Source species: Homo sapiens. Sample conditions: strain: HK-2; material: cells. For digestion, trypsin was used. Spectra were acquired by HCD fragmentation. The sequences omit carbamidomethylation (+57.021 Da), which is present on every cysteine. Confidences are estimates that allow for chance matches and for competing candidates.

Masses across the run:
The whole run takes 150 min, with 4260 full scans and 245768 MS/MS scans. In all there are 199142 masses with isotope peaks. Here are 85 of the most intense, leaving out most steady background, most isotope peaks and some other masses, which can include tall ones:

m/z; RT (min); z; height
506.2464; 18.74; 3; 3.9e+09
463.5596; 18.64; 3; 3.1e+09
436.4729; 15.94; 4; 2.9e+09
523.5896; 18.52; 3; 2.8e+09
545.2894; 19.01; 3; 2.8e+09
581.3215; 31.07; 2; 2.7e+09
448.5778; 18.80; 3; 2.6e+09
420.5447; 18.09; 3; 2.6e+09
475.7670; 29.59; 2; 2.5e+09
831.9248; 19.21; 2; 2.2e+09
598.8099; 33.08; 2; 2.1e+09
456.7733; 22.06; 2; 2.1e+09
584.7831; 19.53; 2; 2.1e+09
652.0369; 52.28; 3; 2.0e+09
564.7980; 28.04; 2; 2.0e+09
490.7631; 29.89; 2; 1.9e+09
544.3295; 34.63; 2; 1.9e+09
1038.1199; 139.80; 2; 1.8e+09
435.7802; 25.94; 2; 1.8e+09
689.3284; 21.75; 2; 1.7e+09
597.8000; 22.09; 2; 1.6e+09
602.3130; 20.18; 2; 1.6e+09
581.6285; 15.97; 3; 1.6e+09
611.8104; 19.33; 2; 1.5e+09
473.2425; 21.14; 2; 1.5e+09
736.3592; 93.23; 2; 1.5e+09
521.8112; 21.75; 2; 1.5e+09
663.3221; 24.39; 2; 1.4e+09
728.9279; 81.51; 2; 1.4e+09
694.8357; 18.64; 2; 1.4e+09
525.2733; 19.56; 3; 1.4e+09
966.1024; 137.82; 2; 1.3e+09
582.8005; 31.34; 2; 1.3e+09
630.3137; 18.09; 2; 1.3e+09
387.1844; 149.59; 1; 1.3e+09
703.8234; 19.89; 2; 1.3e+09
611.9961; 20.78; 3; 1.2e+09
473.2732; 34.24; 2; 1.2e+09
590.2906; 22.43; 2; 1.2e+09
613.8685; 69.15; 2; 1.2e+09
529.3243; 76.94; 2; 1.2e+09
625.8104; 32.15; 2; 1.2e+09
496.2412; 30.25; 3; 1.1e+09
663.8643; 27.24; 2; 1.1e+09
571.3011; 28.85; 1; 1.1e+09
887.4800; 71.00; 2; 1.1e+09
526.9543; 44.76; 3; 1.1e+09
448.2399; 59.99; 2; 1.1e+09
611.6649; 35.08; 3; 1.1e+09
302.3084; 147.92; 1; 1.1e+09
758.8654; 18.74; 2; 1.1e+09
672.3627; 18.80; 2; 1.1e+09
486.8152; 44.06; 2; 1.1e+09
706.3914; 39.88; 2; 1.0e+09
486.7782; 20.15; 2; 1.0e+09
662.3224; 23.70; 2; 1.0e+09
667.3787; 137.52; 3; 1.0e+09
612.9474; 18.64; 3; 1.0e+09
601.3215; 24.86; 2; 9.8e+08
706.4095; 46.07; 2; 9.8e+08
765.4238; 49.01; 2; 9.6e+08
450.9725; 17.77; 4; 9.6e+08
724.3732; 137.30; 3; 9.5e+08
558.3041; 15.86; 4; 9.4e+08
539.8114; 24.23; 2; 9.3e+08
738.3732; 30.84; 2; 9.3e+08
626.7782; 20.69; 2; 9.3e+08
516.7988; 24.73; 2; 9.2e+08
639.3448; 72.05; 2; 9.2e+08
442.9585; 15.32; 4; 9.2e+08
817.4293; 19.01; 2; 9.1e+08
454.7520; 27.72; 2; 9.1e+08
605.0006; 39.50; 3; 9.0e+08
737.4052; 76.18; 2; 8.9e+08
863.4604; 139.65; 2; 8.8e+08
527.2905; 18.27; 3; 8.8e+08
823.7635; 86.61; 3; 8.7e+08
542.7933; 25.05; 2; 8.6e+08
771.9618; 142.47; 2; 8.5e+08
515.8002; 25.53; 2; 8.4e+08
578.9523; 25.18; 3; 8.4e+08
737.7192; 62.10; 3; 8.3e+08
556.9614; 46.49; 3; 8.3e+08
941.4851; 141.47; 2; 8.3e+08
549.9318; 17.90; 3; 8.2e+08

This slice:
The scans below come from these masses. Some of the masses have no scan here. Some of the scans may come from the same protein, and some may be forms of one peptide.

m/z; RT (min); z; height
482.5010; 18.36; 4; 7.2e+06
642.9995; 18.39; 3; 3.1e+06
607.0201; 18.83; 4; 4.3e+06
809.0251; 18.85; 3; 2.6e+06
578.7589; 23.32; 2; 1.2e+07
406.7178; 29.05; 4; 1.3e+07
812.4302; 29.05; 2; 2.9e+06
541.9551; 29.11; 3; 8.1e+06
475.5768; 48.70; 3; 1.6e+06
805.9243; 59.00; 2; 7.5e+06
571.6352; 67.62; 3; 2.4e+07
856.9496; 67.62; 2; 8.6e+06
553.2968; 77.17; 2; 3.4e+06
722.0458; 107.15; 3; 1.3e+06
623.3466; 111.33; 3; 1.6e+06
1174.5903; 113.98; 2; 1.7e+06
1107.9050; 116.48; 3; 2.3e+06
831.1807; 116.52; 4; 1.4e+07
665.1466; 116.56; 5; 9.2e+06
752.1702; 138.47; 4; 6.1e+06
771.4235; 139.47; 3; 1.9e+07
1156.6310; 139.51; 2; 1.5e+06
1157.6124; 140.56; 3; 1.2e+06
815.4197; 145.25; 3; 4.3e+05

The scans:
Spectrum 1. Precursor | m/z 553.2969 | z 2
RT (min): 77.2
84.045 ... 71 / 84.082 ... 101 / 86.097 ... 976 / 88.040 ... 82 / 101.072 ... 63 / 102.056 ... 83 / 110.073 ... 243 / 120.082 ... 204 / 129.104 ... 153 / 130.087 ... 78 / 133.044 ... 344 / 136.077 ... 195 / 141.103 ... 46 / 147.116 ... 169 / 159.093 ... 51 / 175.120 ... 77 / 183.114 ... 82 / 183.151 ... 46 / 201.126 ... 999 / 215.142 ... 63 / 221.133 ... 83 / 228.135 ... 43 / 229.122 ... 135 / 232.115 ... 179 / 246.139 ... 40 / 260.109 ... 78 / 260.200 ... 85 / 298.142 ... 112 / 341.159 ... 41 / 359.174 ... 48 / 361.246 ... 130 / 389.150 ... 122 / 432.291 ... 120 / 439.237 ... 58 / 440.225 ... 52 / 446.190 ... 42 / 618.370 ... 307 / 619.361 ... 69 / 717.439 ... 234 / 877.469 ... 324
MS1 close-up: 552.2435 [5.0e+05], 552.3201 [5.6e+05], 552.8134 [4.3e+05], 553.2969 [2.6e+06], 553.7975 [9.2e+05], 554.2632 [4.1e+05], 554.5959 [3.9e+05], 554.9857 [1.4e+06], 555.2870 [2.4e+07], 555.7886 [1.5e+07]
Labelled peaks: 147.116 = y(1) +K | 260.200 = y(2) +L | 361.246 = y(3) +T | 432.291 = y(4) +A | 618.370 = y(5) +W | 717.439 = y(6) +V | 877.469 = y(7) +C | 439.237 = y(7)^2 | 229.122 = b(2) +DL | 389.150 = b(3) +C | 129.104 = y(1)-18 | 130.087 = y(1)-17 | 88.040 = a(1) | 201.126 = a(2) | 215.142 = internal TL | 232.115 = internal CV-28 | 260.109 = internal CV | 359.174 = internal WAT | 446.190 = internal CVW | 84.082 = imm(K-17) | 86.097 = imm(L/I) | 133.044 = imm(C(cam)) | 159.093 = imm(W)
Proposed sequence: DLCVWATLK
Confidence: firm, 99%
Next best: none close
Source protein: Bifunctional glutamate/proline--tRNA ligase (EPRS1, P07814)

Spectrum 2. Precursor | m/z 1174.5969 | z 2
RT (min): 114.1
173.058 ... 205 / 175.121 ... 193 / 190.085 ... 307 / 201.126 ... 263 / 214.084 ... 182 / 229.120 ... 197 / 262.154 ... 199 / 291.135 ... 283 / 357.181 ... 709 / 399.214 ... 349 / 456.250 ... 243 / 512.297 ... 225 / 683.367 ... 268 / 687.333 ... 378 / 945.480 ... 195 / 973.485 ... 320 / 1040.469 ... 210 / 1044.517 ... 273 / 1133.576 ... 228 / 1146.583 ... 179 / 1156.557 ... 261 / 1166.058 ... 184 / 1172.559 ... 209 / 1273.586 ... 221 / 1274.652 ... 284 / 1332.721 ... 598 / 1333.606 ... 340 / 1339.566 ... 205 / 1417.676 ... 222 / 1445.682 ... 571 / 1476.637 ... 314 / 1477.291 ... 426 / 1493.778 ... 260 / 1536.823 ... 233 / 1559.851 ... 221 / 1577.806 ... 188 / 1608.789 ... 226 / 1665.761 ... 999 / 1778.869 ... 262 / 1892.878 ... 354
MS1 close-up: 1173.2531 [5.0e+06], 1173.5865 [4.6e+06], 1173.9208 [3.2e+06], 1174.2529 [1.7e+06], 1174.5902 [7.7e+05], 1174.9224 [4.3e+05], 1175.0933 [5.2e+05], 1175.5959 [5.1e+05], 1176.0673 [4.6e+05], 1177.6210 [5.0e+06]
Labelled peaks: 175.121 = y(1) +R | 262.154 = y(2) +S | 399.214 = y(3) +H | 512.297 = y(4) +L | 973.485 = y(8) | 1044.517 = y(9) +A | 1445.682 = y(12) +LCQ | 1608.789 = y(13) +Y | 1665.761 = y(14) +G | 1778.869 = y(15) +L | 1892.878 = y(16) +N | 229.120 = b(2) +DI | 357.181 = b(3) +Q | 456.250 = b(4) +V | 683.367 = b(6) +NL | 201.126 = a(2) | 1166.058 = precursor-17^2
Proposed sequence: DIQVNLGYLCQACTSLLHSR
Confidence: firm, 99%
Next best: none close
Source protein: Nucleoporin NUP188 (NUP188, Q5SRE5)

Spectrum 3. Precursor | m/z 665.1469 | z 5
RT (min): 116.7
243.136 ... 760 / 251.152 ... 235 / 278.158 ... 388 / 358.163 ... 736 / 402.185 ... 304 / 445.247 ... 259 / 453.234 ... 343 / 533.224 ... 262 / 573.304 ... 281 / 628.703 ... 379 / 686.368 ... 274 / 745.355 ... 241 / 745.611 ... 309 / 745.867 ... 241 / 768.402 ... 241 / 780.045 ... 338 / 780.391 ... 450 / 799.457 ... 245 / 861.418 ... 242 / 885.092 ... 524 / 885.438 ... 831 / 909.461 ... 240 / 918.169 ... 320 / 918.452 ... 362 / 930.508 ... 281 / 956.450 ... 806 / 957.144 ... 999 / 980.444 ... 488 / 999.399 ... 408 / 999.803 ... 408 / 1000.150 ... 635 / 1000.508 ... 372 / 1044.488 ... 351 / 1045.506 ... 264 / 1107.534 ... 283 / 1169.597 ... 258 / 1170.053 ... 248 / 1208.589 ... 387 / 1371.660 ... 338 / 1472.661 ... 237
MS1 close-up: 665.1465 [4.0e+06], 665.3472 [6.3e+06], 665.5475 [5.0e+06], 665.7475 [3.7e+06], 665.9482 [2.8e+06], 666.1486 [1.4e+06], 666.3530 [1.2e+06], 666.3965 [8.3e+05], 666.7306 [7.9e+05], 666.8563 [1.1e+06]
Labelled peaks: 278.158 = y(2) +MK | 768.402 = y(6) | 453.234 = y(7)^2 +H | 1107.534 = y(9) +SD | 1472.661 = y(12) +TYT | 980.444 = y(16)^2 | 1044.488 = y(17)^2 +K | 780.045 = y(19)^3 +HI | 861.418 = y(21)^3 +ML | 885.092 = y(22)^3 +A | 956.450 = y(24)^3 +DV | 358.163 = internal LED
Proposed sequence: VILEDVAMLHIKPDQFTYTSDHFETIMK
Confidence: good, 90%
Next best: none close
Source protein: Bifunctional glutamate/proline--tRNA ligase (EPRS1, P07814)

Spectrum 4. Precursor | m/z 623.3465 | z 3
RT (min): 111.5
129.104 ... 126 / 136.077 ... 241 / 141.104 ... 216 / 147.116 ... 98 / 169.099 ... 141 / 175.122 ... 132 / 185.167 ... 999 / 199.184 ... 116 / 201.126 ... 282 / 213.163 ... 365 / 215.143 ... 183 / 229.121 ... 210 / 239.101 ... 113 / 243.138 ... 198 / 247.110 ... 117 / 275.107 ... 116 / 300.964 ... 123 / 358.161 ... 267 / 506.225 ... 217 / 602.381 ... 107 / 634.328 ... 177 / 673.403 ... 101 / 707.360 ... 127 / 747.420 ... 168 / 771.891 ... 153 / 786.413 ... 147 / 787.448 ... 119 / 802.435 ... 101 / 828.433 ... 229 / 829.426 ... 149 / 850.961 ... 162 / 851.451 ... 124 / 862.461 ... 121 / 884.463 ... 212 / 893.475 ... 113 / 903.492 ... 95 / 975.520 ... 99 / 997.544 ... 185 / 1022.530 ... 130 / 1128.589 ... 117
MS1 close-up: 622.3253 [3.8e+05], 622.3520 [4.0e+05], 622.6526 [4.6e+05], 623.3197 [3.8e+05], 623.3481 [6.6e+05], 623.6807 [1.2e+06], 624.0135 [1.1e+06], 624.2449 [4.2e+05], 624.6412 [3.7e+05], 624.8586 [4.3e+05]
Labelled peaks: 506.225 = y(4) | 634.328 = y(5) +K | 884.463 = y(7) +HI | 997.544 = y(8) +L | 1128.589 = y(9) +M | 707.360 = y(12)^2 +DVA | 771.891 = y(13)^2 +E | 828.433 = y(14)^2 +L | 213.163 = b(2) +VI | 185.167 = a(2) | 358.161 = internal LED
Proposed sequence: VILEDVAMLHIKPDQF
Confidence: firm, 99%
Next best: none close
Source protein: Bifunctional glutamate/proline--tRNA ligase (EPRS1, P07814)

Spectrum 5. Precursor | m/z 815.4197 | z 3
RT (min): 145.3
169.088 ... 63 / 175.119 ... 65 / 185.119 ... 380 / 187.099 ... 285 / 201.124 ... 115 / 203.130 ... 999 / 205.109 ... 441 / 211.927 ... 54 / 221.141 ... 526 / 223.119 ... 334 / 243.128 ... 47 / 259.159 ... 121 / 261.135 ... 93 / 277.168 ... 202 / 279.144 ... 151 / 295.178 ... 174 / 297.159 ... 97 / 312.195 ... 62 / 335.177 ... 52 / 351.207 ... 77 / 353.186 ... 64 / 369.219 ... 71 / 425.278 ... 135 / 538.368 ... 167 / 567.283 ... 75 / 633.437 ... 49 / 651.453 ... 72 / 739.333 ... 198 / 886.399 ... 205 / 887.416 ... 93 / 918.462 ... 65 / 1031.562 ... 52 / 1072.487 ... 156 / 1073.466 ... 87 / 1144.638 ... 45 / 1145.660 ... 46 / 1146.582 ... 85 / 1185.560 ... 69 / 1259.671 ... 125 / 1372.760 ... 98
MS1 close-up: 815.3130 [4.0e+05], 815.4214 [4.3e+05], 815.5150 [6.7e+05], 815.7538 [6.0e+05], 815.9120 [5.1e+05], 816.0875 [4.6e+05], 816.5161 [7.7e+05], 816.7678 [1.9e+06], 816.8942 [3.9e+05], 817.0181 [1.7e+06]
Labelled peaks: 175.119 = y(1) +R | 567.283 = y(4) +MNF | 739.333 = y(6) +GD | 886.399 = y(7) +F | 1072.487 = y(8) +W | 1185.560 = y(9) +I | 918.462 = b(8) | 1146.582 = b(10) +DL | 1259.671 = b(11) +I | 1372.760 = b(12) +I | 201.124 = a(2)
Proposed sequence: DIPNILDHDLIIWFGDMNFR
Confidence: good, 90%
Next best: none close
Source protein: Inositol polyphosphate 5-phosphatase K (INPP5K, Q9BT40)

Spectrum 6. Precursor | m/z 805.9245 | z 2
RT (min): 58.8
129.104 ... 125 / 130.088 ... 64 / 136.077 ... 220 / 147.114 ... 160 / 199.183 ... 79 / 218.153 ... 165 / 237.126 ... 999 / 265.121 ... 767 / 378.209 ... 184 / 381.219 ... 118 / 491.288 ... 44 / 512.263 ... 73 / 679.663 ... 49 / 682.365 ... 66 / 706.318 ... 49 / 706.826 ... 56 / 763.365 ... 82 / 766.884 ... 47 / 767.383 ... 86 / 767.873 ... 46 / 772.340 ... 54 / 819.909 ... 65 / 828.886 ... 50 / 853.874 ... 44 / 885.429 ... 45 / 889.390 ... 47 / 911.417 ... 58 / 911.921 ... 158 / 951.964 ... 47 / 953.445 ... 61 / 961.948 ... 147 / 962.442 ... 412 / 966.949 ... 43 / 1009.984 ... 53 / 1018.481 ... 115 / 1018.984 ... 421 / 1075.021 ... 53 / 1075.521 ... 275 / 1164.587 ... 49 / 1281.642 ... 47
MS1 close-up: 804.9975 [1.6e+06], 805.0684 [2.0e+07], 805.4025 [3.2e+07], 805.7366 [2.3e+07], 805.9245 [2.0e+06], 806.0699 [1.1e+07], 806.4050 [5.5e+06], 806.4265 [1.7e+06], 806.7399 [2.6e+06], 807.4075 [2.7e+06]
Labelled peaks: 147.114 = y(1) +K | 491.288 = y(5) | 1164.587 = y(11) | 129.104 = y(1)-18 | 130.088 = y(1)-17
Proposed sequence: GFLEAQQAFQSVGTK
Confidence: tentative, 50%
Next best: none close
Source protein: Bifunctional glutamate/proline--tRNA ligase (EPRS1, P07814), if the peptide is right

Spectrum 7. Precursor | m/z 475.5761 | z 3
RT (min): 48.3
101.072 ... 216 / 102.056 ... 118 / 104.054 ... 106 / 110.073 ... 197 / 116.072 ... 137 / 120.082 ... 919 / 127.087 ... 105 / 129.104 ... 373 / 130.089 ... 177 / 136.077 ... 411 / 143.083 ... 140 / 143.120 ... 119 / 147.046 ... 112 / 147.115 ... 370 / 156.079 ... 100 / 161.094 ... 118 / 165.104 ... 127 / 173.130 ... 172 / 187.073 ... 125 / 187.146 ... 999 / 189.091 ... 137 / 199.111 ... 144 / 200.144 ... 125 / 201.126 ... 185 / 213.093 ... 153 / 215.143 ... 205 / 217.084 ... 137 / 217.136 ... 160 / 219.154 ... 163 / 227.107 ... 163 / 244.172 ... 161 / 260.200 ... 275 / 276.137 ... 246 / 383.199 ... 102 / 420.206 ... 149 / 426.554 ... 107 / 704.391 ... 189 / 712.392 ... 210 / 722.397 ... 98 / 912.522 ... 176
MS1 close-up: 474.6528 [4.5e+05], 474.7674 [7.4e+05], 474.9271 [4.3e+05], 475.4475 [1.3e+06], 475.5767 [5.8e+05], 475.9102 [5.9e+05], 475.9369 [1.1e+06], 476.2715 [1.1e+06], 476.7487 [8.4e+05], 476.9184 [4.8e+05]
Labelled peaks: 156.079 = y(1) +H | 217.136 = a(2) | 102.056 = imm(E) | 110.073 = imm(H) | 120.082 = imm(F) | 136.077 = imm(Y)
Proposed sequence: FPPEASGYLHIGH
Confidence: speculative, 30%
Next best: none close
Source protein: Bifunctional glutamate/proline--tRNA ligase (EPRS1, P07814), if the peptide is right

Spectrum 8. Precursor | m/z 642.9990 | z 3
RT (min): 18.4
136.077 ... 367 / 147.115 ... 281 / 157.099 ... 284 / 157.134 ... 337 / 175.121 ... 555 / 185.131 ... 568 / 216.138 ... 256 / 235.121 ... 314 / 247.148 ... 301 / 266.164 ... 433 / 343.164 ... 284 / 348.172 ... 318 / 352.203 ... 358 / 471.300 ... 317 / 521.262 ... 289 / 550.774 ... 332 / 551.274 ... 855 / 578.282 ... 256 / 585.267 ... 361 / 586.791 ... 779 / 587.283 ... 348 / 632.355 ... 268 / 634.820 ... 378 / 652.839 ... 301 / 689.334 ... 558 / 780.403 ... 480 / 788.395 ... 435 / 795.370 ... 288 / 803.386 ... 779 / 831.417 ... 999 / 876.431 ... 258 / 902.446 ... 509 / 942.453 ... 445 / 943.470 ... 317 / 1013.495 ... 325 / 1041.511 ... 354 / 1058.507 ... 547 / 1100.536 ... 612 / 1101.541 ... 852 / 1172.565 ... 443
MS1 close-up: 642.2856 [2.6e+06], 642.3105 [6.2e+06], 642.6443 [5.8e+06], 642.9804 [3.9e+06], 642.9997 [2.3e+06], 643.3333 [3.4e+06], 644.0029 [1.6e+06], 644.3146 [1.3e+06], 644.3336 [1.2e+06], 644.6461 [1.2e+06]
Labelled peaks: 175.121 = y(1) +R | 632.355 = y(5) | 876.431 = y(7) +ED | 1013.495 = y(8) +H | 1100.536 = y(9) +S | 831.417 = y(14)^2 | 266.164 = b(2) +HK
Proposed sequence: HKPHDVISHEDGTLWR
Confidence: good, 90%
Next best: none close
Source protein: Nucleoporin NUP188 (NUP188, Q5SRE5)

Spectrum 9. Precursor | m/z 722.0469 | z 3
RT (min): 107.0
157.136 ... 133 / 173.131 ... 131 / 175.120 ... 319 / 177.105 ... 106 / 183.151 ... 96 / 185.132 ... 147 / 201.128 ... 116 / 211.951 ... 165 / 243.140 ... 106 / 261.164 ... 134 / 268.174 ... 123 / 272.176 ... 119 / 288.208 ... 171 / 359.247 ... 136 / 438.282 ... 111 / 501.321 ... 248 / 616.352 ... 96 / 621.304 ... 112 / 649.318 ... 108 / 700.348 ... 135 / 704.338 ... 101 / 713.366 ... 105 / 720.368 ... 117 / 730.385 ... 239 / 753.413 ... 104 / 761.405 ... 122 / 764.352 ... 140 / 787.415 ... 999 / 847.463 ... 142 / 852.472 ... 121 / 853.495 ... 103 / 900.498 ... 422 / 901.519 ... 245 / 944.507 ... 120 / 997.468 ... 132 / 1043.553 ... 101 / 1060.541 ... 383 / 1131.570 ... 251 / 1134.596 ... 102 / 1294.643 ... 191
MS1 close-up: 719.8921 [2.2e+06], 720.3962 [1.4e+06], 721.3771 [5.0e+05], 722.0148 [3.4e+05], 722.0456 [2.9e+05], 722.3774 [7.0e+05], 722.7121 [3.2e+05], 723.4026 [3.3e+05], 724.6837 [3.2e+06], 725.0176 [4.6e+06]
Labelled peaks: 175.120 = y(1) +R | 288.208 = y(2) +I | 359.247 = y(3) +A | 501.321 = y(5) +AA | 616.352 = y(6) +D | 730.385 = y(7) +N | 787.415 = y(8) +G | 900.498 = y(9) +L | 1060.541 = y(10) +C | 1131.570 = y(11) +A | 1294.643 = y(12) +Y | 185.132 = b(2) +LA | 713.366 = y(7)-17 | 438.282 = b(5)-18 | 753.413 = b(8)-18 | 852.472 = b(9)-18 | 157.136 = a(2)
Proposed sequence: LATVAPMSVYACLGNDAAAIR
Confidence: firm, 99%
Next best: none close
Source protein: Nucleoporin NUP188 (NUP188, Q5SRE5)

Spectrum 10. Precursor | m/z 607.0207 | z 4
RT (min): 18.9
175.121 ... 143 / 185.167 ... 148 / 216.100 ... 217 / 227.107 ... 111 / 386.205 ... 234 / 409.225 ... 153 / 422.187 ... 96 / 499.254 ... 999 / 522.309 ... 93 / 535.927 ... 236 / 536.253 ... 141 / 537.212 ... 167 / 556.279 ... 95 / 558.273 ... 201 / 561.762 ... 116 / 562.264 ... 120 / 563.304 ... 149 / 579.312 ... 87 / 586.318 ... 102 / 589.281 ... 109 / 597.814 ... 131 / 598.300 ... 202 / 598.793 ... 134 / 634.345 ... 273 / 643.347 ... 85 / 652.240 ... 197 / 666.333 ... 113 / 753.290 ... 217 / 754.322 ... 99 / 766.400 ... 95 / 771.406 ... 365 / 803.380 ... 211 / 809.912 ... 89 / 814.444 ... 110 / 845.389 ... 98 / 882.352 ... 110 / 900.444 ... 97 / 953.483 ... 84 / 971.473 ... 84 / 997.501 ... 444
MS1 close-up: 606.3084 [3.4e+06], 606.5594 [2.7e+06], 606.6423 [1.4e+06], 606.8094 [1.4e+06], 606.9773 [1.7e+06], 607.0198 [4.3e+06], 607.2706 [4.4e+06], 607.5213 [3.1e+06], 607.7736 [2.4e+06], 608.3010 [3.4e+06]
Labelled peaks: 175.121 = y(1) +R | 422.187 = y(3) +CS | 537.212 = y(4) +D | 652.240 = y(5) +D | 753.290 = y(6) +T | 409.225 = b(4) | 522.309 = b(5) +L
Proposed sequence: HSLALGSATEDKDSMETDDCSR
Confidence: good, 90%
Next best: none close
Source protein: Nucleoporin NUP188 (NUP188, Q5SRE5)

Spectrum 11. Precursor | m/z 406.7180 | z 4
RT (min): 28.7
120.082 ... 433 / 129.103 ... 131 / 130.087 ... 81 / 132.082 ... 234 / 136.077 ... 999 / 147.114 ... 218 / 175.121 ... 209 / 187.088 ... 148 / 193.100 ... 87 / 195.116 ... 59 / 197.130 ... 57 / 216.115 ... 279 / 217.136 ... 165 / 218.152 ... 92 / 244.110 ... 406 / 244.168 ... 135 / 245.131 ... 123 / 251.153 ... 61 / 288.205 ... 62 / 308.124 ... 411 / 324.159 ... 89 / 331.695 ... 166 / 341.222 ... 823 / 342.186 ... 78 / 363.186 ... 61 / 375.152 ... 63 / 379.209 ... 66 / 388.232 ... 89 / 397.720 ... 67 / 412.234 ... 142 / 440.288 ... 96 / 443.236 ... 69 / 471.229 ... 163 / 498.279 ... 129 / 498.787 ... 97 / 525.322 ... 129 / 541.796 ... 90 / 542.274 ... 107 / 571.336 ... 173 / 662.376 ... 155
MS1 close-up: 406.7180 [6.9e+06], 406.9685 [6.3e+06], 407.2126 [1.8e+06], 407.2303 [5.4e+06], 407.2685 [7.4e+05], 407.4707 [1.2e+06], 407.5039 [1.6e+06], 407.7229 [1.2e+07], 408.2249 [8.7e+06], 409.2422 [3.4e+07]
Labelled peaks: 147.114 = y(1) +K | 218.152 = y(2) +A | 412.234 = y(4) +GH | 525.322 = y(5) +I | 662.376 = y(6) +H | 331.695 = y(6)^2 | 388.232 = y(7)^2 +L | 498.279 = y(9)^2 +GY | 541.796 = y(10)^2 +S | 245.131 = b(2) +FP | 342.186 = b(3) +P | 471.229 = b(4) +E | 129.103 = y(1)-18 | 130.087 = y(1)-17 | 217.136 = a(2) | 443.236 = a(4) | 195.116 = internal PP | 251.153 = internal LH | 324.159 = internal PPE | 120.082 = imm(F) | 136.077 = imm(Y)
Proposed sequence: FPPEASGYLHIGHAK
Confidence: firm, 99%
Next best: none close
Source protein: Bifunctional glutamate/proline--tRNA ligase (EPRS1, P07814)

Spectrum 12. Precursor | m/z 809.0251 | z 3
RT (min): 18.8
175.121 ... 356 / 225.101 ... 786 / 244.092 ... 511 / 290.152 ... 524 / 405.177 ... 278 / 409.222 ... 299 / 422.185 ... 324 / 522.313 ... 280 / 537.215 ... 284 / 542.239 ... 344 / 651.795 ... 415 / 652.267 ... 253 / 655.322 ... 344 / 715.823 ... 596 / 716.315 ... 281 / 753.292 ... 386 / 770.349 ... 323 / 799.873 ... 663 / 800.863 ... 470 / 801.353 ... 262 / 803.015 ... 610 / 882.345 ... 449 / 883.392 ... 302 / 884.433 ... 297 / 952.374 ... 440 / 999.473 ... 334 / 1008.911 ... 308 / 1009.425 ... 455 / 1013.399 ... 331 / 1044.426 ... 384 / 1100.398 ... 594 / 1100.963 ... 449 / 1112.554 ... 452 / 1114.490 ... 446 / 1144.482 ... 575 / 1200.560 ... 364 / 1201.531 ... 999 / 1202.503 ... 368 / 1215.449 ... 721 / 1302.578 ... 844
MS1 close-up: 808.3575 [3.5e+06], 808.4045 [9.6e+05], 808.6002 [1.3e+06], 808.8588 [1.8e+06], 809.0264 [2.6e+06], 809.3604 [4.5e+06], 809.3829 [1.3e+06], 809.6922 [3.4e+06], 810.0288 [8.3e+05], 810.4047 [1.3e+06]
The same neutral mass as scan 10, at another charge and at about the same time. Shared peaks include that scan's b(4), b(5), y(1), y(3), y(4) and y(6).
Labelled peaks: 175.121 = y(1) +R | 422.185 = y(3) +CS | 537.215 = y(4) +D | 753.292 = y(6) +TD | 882.345 = y(7) +E | 1100.398 = y(9) +SM | 1215.449 = y(10) +D | 952.374 = y(17)^2 | 1008.911 = y(18)^2 +L | 1044.426 = y(19)^2 +A | 1100.963 = y(20)^2 +L | 1144.482 = y(21)^2 +S | 225.101 = b(2) +HS | 409.222 = b(4) +LA | 522.313 = b(5) +L | 803.015 = precursor-18^3
Proposed sequence: HSLALGSATEDKDSMETDDCSR
Confidence: firm, 99%
Next best: none close
Source protein: Nucleoporin NUP188 (NUP188, Q5SRE5)

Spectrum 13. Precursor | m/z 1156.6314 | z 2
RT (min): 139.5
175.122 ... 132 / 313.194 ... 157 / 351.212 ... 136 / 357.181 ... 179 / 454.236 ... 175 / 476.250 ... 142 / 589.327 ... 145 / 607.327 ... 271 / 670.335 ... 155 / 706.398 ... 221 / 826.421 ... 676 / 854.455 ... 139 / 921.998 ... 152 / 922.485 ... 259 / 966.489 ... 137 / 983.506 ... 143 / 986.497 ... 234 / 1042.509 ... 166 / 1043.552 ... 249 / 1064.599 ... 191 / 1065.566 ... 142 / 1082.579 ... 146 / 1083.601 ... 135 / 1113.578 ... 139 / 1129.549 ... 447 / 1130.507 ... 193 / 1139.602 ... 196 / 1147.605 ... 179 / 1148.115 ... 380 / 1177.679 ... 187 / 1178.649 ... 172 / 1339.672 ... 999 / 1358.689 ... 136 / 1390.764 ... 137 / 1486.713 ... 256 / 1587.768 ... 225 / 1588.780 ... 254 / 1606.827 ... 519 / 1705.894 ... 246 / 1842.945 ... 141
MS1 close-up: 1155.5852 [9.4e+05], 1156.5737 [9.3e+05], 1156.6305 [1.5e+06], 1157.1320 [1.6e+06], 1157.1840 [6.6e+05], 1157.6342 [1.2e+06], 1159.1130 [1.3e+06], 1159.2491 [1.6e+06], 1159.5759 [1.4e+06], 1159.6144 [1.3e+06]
Labelled peaks: 175.122 = y(1) +R | 1064.599 = y(9) | 1177.679 = y(10) +I | 589.327 = y(10)^2 | 1390.764 = y(12) +NV | 1606.827 = y(14) +SE | 1705.894 = y(15) +V | 1842.945 = y(16) +H | 921.998 = y(16)^2 | 357.181 = b(3) +ENI | 607.327 = b(5) +LH | 706.398 = b(6) +V | 922.485 = b(8) +SE | 1083.601 = y(19)-17^2 | 1147.605 = precursor-18^2 | 1148.115 = precursor-17^2
Proposed sequence: ENILHVSENVIFTDVNSILR
Confidence: good, 90%
Next best: none close
Source protein: Bifunctional glutamate/proline--tRNA ligase (EPRS1, P07814)

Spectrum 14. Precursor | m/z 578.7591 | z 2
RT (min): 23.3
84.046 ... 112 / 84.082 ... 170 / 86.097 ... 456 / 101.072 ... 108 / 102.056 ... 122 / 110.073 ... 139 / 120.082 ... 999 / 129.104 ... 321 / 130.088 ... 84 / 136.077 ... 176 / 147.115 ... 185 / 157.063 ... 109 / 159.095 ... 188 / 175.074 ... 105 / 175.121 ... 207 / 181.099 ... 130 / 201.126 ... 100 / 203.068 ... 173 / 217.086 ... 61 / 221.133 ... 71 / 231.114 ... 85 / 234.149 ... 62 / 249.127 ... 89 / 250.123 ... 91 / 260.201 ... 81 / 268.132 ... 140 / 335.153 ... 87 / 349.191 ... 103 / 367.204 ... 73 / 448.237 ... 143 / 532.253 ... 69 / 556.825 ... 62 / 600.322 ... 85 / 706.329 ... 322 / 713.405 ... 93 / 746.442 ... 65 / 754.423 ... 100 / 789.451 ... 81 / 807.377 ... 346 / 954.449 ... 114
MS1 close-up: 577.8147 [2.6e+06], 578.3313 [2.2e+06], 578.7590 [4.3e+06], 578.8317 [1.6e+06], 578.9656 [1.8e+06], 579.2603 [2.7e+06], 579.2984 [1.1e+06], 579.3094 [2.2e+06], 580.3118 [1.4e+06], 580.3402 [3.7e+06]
Labelled peaks: 175.121 = y(1) +R | 335.153 = y(2) +C | 448.237 = y(3) +I | 706.329 = y(5) +EE | 807.377 = y(6) +T | 954.449 = y(7) +F | 203.068 = b(2) +SD | 175.074 = a(2) | 221.133 = internal FT-28 | 231.114 = internal FT-18 | 249.127 = internal FT | 84.046 = imm(E-18) | 86.097 = imm(L/I) | 102.056 = imm(E) | 120.082 = imm(F)
Proposed sequence: SDFTEEICR
Confidence: firm, 99%
Next best: none close
Source protein: Isocitrate dehydrogenase [NAD] subunit alpha, mitochondrial (IDH3A, P50213)

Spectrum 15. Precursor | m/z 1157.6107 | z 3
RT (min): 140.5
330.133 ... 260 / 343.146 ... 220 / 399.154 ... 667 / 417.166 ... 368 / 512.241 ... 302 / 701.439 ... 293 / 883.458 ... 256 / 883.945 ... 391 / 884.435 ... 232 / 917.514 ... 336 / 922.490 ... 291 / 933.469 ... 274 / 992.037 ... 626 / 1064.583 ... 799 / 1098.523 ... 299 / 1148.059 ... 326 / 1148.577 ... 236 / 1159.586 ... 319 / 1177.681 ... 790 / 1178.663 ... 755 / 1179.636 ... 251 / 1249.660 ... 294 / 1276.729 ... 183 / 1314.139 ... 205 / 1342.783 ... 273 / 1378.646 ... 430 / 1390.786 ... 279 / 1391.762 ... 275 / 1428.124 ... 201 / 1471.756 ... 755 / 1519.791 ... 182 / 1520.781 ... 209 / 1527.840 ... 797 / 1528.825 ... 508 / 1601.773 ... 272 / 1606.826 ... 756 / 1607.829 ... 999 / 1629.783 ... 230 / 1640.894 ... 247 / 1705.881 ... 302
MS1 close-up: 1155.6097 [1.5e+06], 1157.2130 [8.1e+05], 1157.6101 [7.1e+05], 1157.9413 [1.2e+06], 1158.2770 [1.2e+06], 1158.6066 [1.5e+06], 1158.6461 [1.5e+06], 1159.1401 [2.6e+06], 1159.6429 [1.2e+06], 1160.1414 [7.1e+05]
Relative to scan 13, this peptide measures about 1158.56 Da heavier. The peaks in common include scan 13's y(9), y(10), y(12) and y(14).
Labelled peaks: 701.439 = y(6) | 917.514 = y(8) +TD | 1064.583 = y(9) +F | 1177.681 = y(10) +I | 1276.729 = y(11) +V | 1390.786 = y(12) +N | 1606.826 = y(14) +SE | 1527.840 = y(27)^2 | 330.133 = b(3) +DDV | 417.166 = b(4) +S | 883.458 = b(16)^2 | 399.154 = b(4)-18 | 512.241 = b(5)-18 | 1607.829 = y(14) isotope
Proposed sequence: DDVSISVEEGKENILHVSENVIFTDVNSILR
Confidence: good, 90%
Next best: none close
Source protein: Bifunctional glutamate/proline--tRNA ligase (EPRS1, P07814)

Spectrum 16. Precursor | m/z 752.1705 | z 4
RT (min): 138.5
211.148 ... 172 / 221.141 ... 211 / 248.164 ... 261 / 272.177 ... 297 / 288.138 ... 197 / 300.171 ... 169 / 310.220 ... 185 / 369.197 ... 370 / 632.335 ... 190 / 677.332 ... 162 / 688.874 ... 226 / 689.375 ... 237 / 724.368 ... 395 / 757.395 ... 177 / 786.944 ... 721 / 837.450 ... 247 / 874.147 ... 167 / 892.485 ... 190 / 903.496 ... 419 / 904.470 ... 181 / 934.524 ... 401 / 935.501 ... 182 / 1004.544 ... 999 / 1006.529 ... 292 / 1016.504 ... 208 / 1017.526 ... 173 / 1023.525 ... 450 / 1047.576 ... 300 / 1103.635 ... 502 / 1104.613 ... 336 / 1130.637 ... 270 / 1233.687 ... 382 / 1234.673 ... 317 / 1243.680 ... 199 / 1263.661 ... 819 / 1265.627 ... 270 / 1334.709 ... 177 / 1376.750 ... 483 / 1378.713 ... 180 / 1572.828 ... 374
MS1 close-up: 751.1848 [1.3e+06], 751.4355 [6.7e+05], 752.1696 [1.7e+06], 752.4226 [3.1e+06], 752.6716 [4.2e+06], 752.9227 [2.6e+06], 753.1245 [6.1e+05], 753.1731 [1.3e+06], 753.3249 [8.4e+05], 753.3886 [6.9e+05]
Labelled peaks: 248.164 = y(2) +TK | 903.496 = y(7) | 1004.544 = y(8) +T | 1103.635 = y(9) +V | 1263.661 = y(10) +C | 632.335 = y(10)^2 | 1376.750 = y(11) +I | 688.874 = y(11)^2 | 1572.828 = y(13) +PV | 786.944 = y(13)^2 | 369.197 = b(3)-18 | 689.375 = y(11)^2 isotope
Proposed sequence: VTWLAETTHALPIPVICVTYEHLITK
Confidence: tentative, 60%
Next best: none close
Source protein: Bifunctional glutamate/proline--tRNA ligase (EPRS1, P07814), if the peptide is right

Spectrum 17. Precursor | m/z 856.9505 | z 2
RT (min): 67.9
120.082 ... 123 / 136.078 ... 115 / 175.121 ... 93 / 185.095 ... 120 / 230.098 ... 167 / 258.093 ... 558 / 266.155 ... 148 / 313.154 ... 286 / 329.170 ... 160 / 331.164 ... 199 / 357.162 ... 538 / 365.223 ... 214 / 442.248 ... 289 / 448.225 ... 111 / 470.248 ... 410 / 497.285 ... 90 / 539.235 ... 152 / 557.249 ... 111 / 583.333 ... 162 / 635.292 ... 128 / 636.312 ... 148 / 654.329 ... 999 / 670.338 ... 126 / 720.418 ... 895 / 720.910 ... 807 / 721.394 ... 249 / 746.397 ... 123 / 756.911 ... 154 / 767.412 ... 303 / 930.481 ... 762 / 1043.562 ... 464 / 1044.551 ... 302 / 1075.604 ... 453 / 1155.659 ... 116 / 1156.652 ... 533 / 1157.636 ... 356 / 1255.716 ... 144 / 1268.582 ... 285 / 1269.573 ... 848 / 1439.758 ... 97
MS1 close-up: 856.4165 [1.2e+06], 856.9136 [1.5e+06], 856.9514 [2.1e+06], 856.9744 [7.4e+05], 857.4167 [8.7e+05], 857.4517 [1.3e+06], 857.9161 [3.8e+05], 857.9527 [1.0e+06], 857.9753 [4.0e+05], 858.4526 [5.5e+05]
Labelled peaks: 442.248 = y(4) | 654.329 = y(6) +PD | 767.412 = y(7) +I | 930.481 = y(8) +Y | 1043.562 = y(9) +I | 1156.652 = y(10) +L | 1255.716 = y(11) +V | 756.911 = y(13)^2 +PC | 557.249 = b(5) | 670.338 = b(6) +L | 636.312 = y(6)-18 | 539.235 = b(5)-18 | 357.162 = internal PCV | 470.248 = internal PCVL | 583.333 = internal PCVLI | 746.397 = internal PCVLIY | 136.078 = imm(Y)
Proposed sequence: EAPCVLIYIPDGHTK
Confidence: firm, 99%
Next best: none close
Source protein: Bifunctional glutamate/proline--tRNA ligase (EPRS1, P07814)

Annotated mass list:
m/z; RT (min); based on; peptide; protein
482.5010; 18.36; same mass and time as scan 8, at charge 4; HKPHDVISHEDGTLWR; NUP188
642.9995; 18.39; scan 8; HKPHDVISHEDGTLWR; NUP188
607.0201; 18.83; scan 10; HSLALGSATEDKDSMETDDCSR; NUP188
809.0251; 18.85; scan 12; HSLALGSATEDKDSMETDDCSR; NUP188
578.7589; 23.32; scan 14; SDFTEEICR; IDH3A
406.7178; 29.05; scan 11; FPPEASGYLHIGHAK; EPRS1
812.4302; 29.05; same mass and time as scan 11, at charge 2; FPPEASGYLHIGHAK; EPRS1
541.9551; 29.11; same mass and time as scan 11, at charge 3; FPPEASGYLHIGHAK; EPRS1
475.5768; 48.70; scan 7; FPPEASGYLHIGH (only a guess); EPRS1, if the peptide is right
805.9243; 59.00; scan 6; GFLEAQQAFQSVGTK (uncertain); EPRS1, if the peptide is right
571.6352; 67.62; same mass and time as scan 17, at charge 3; EAPCVLIYIPDGHTK; EPRS1
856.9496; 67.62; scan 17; EAPCVLIYIPDGHTK; EPRS1
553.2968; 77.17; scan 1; DLCVWATLK; EPRS1
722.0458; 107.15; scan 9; LATVAPMSVYACLGNDAAAIR; NUP188
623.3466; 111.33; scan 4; VILEDVAMLHIKPDQF; EPRS1
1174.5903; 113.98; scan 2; DIQVNLGYLCQACTSLLHSR; NUP188
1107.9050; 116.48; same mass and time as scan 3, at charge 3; VILEDVAMLHIKPDQFTYTSDHFETIMK; EPRS1
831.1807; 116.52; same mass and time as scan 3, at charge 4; VILEDVAMLHIKPDQFTYTSDHFETIMK; EPRS1
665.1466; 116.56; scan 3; VILEDVAMLHIKPDQFTYTSDHFETIMK; EPRS1
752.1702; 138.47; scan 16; VTWLAETTHALPIPVICVTYEHLITK (uncertain); EPRS1, if the peptide is right
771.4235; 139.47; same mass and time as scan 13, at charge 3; ENILHVSENVIFTDVNSILR; EPRS1
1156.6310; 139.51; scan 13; ENILHVSENVIFTDVNSILR; EPRS1
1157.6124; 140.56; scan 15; DDVSISVEEGKENILHVSENVIFTDVNSILR; EPRS1
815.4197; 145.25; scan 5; DIPNILDHDLIIWFGDMNFR; INPP5K

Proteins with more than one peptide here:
- Scans 1, 3, 4, 11, 13, 15 and 17: 7 peptides of Bifunctional glutamate/proline--tRNA ligase (EPRS1, P07814). These scans cover residues 26-56, 121-129, 202-216, 251-278 and 694-708 of its 1512 residues. Scans 6, 7 and 16 may belong here too.
- Scans 2, 8, 9, 10 and 12: 4 peptides of Nucleoporin NUP188 (NUP188, Q5SRE5). These scans cover residues 480-495, 878-898, 1251-1272 and 1476-1495 of its 1749 residues.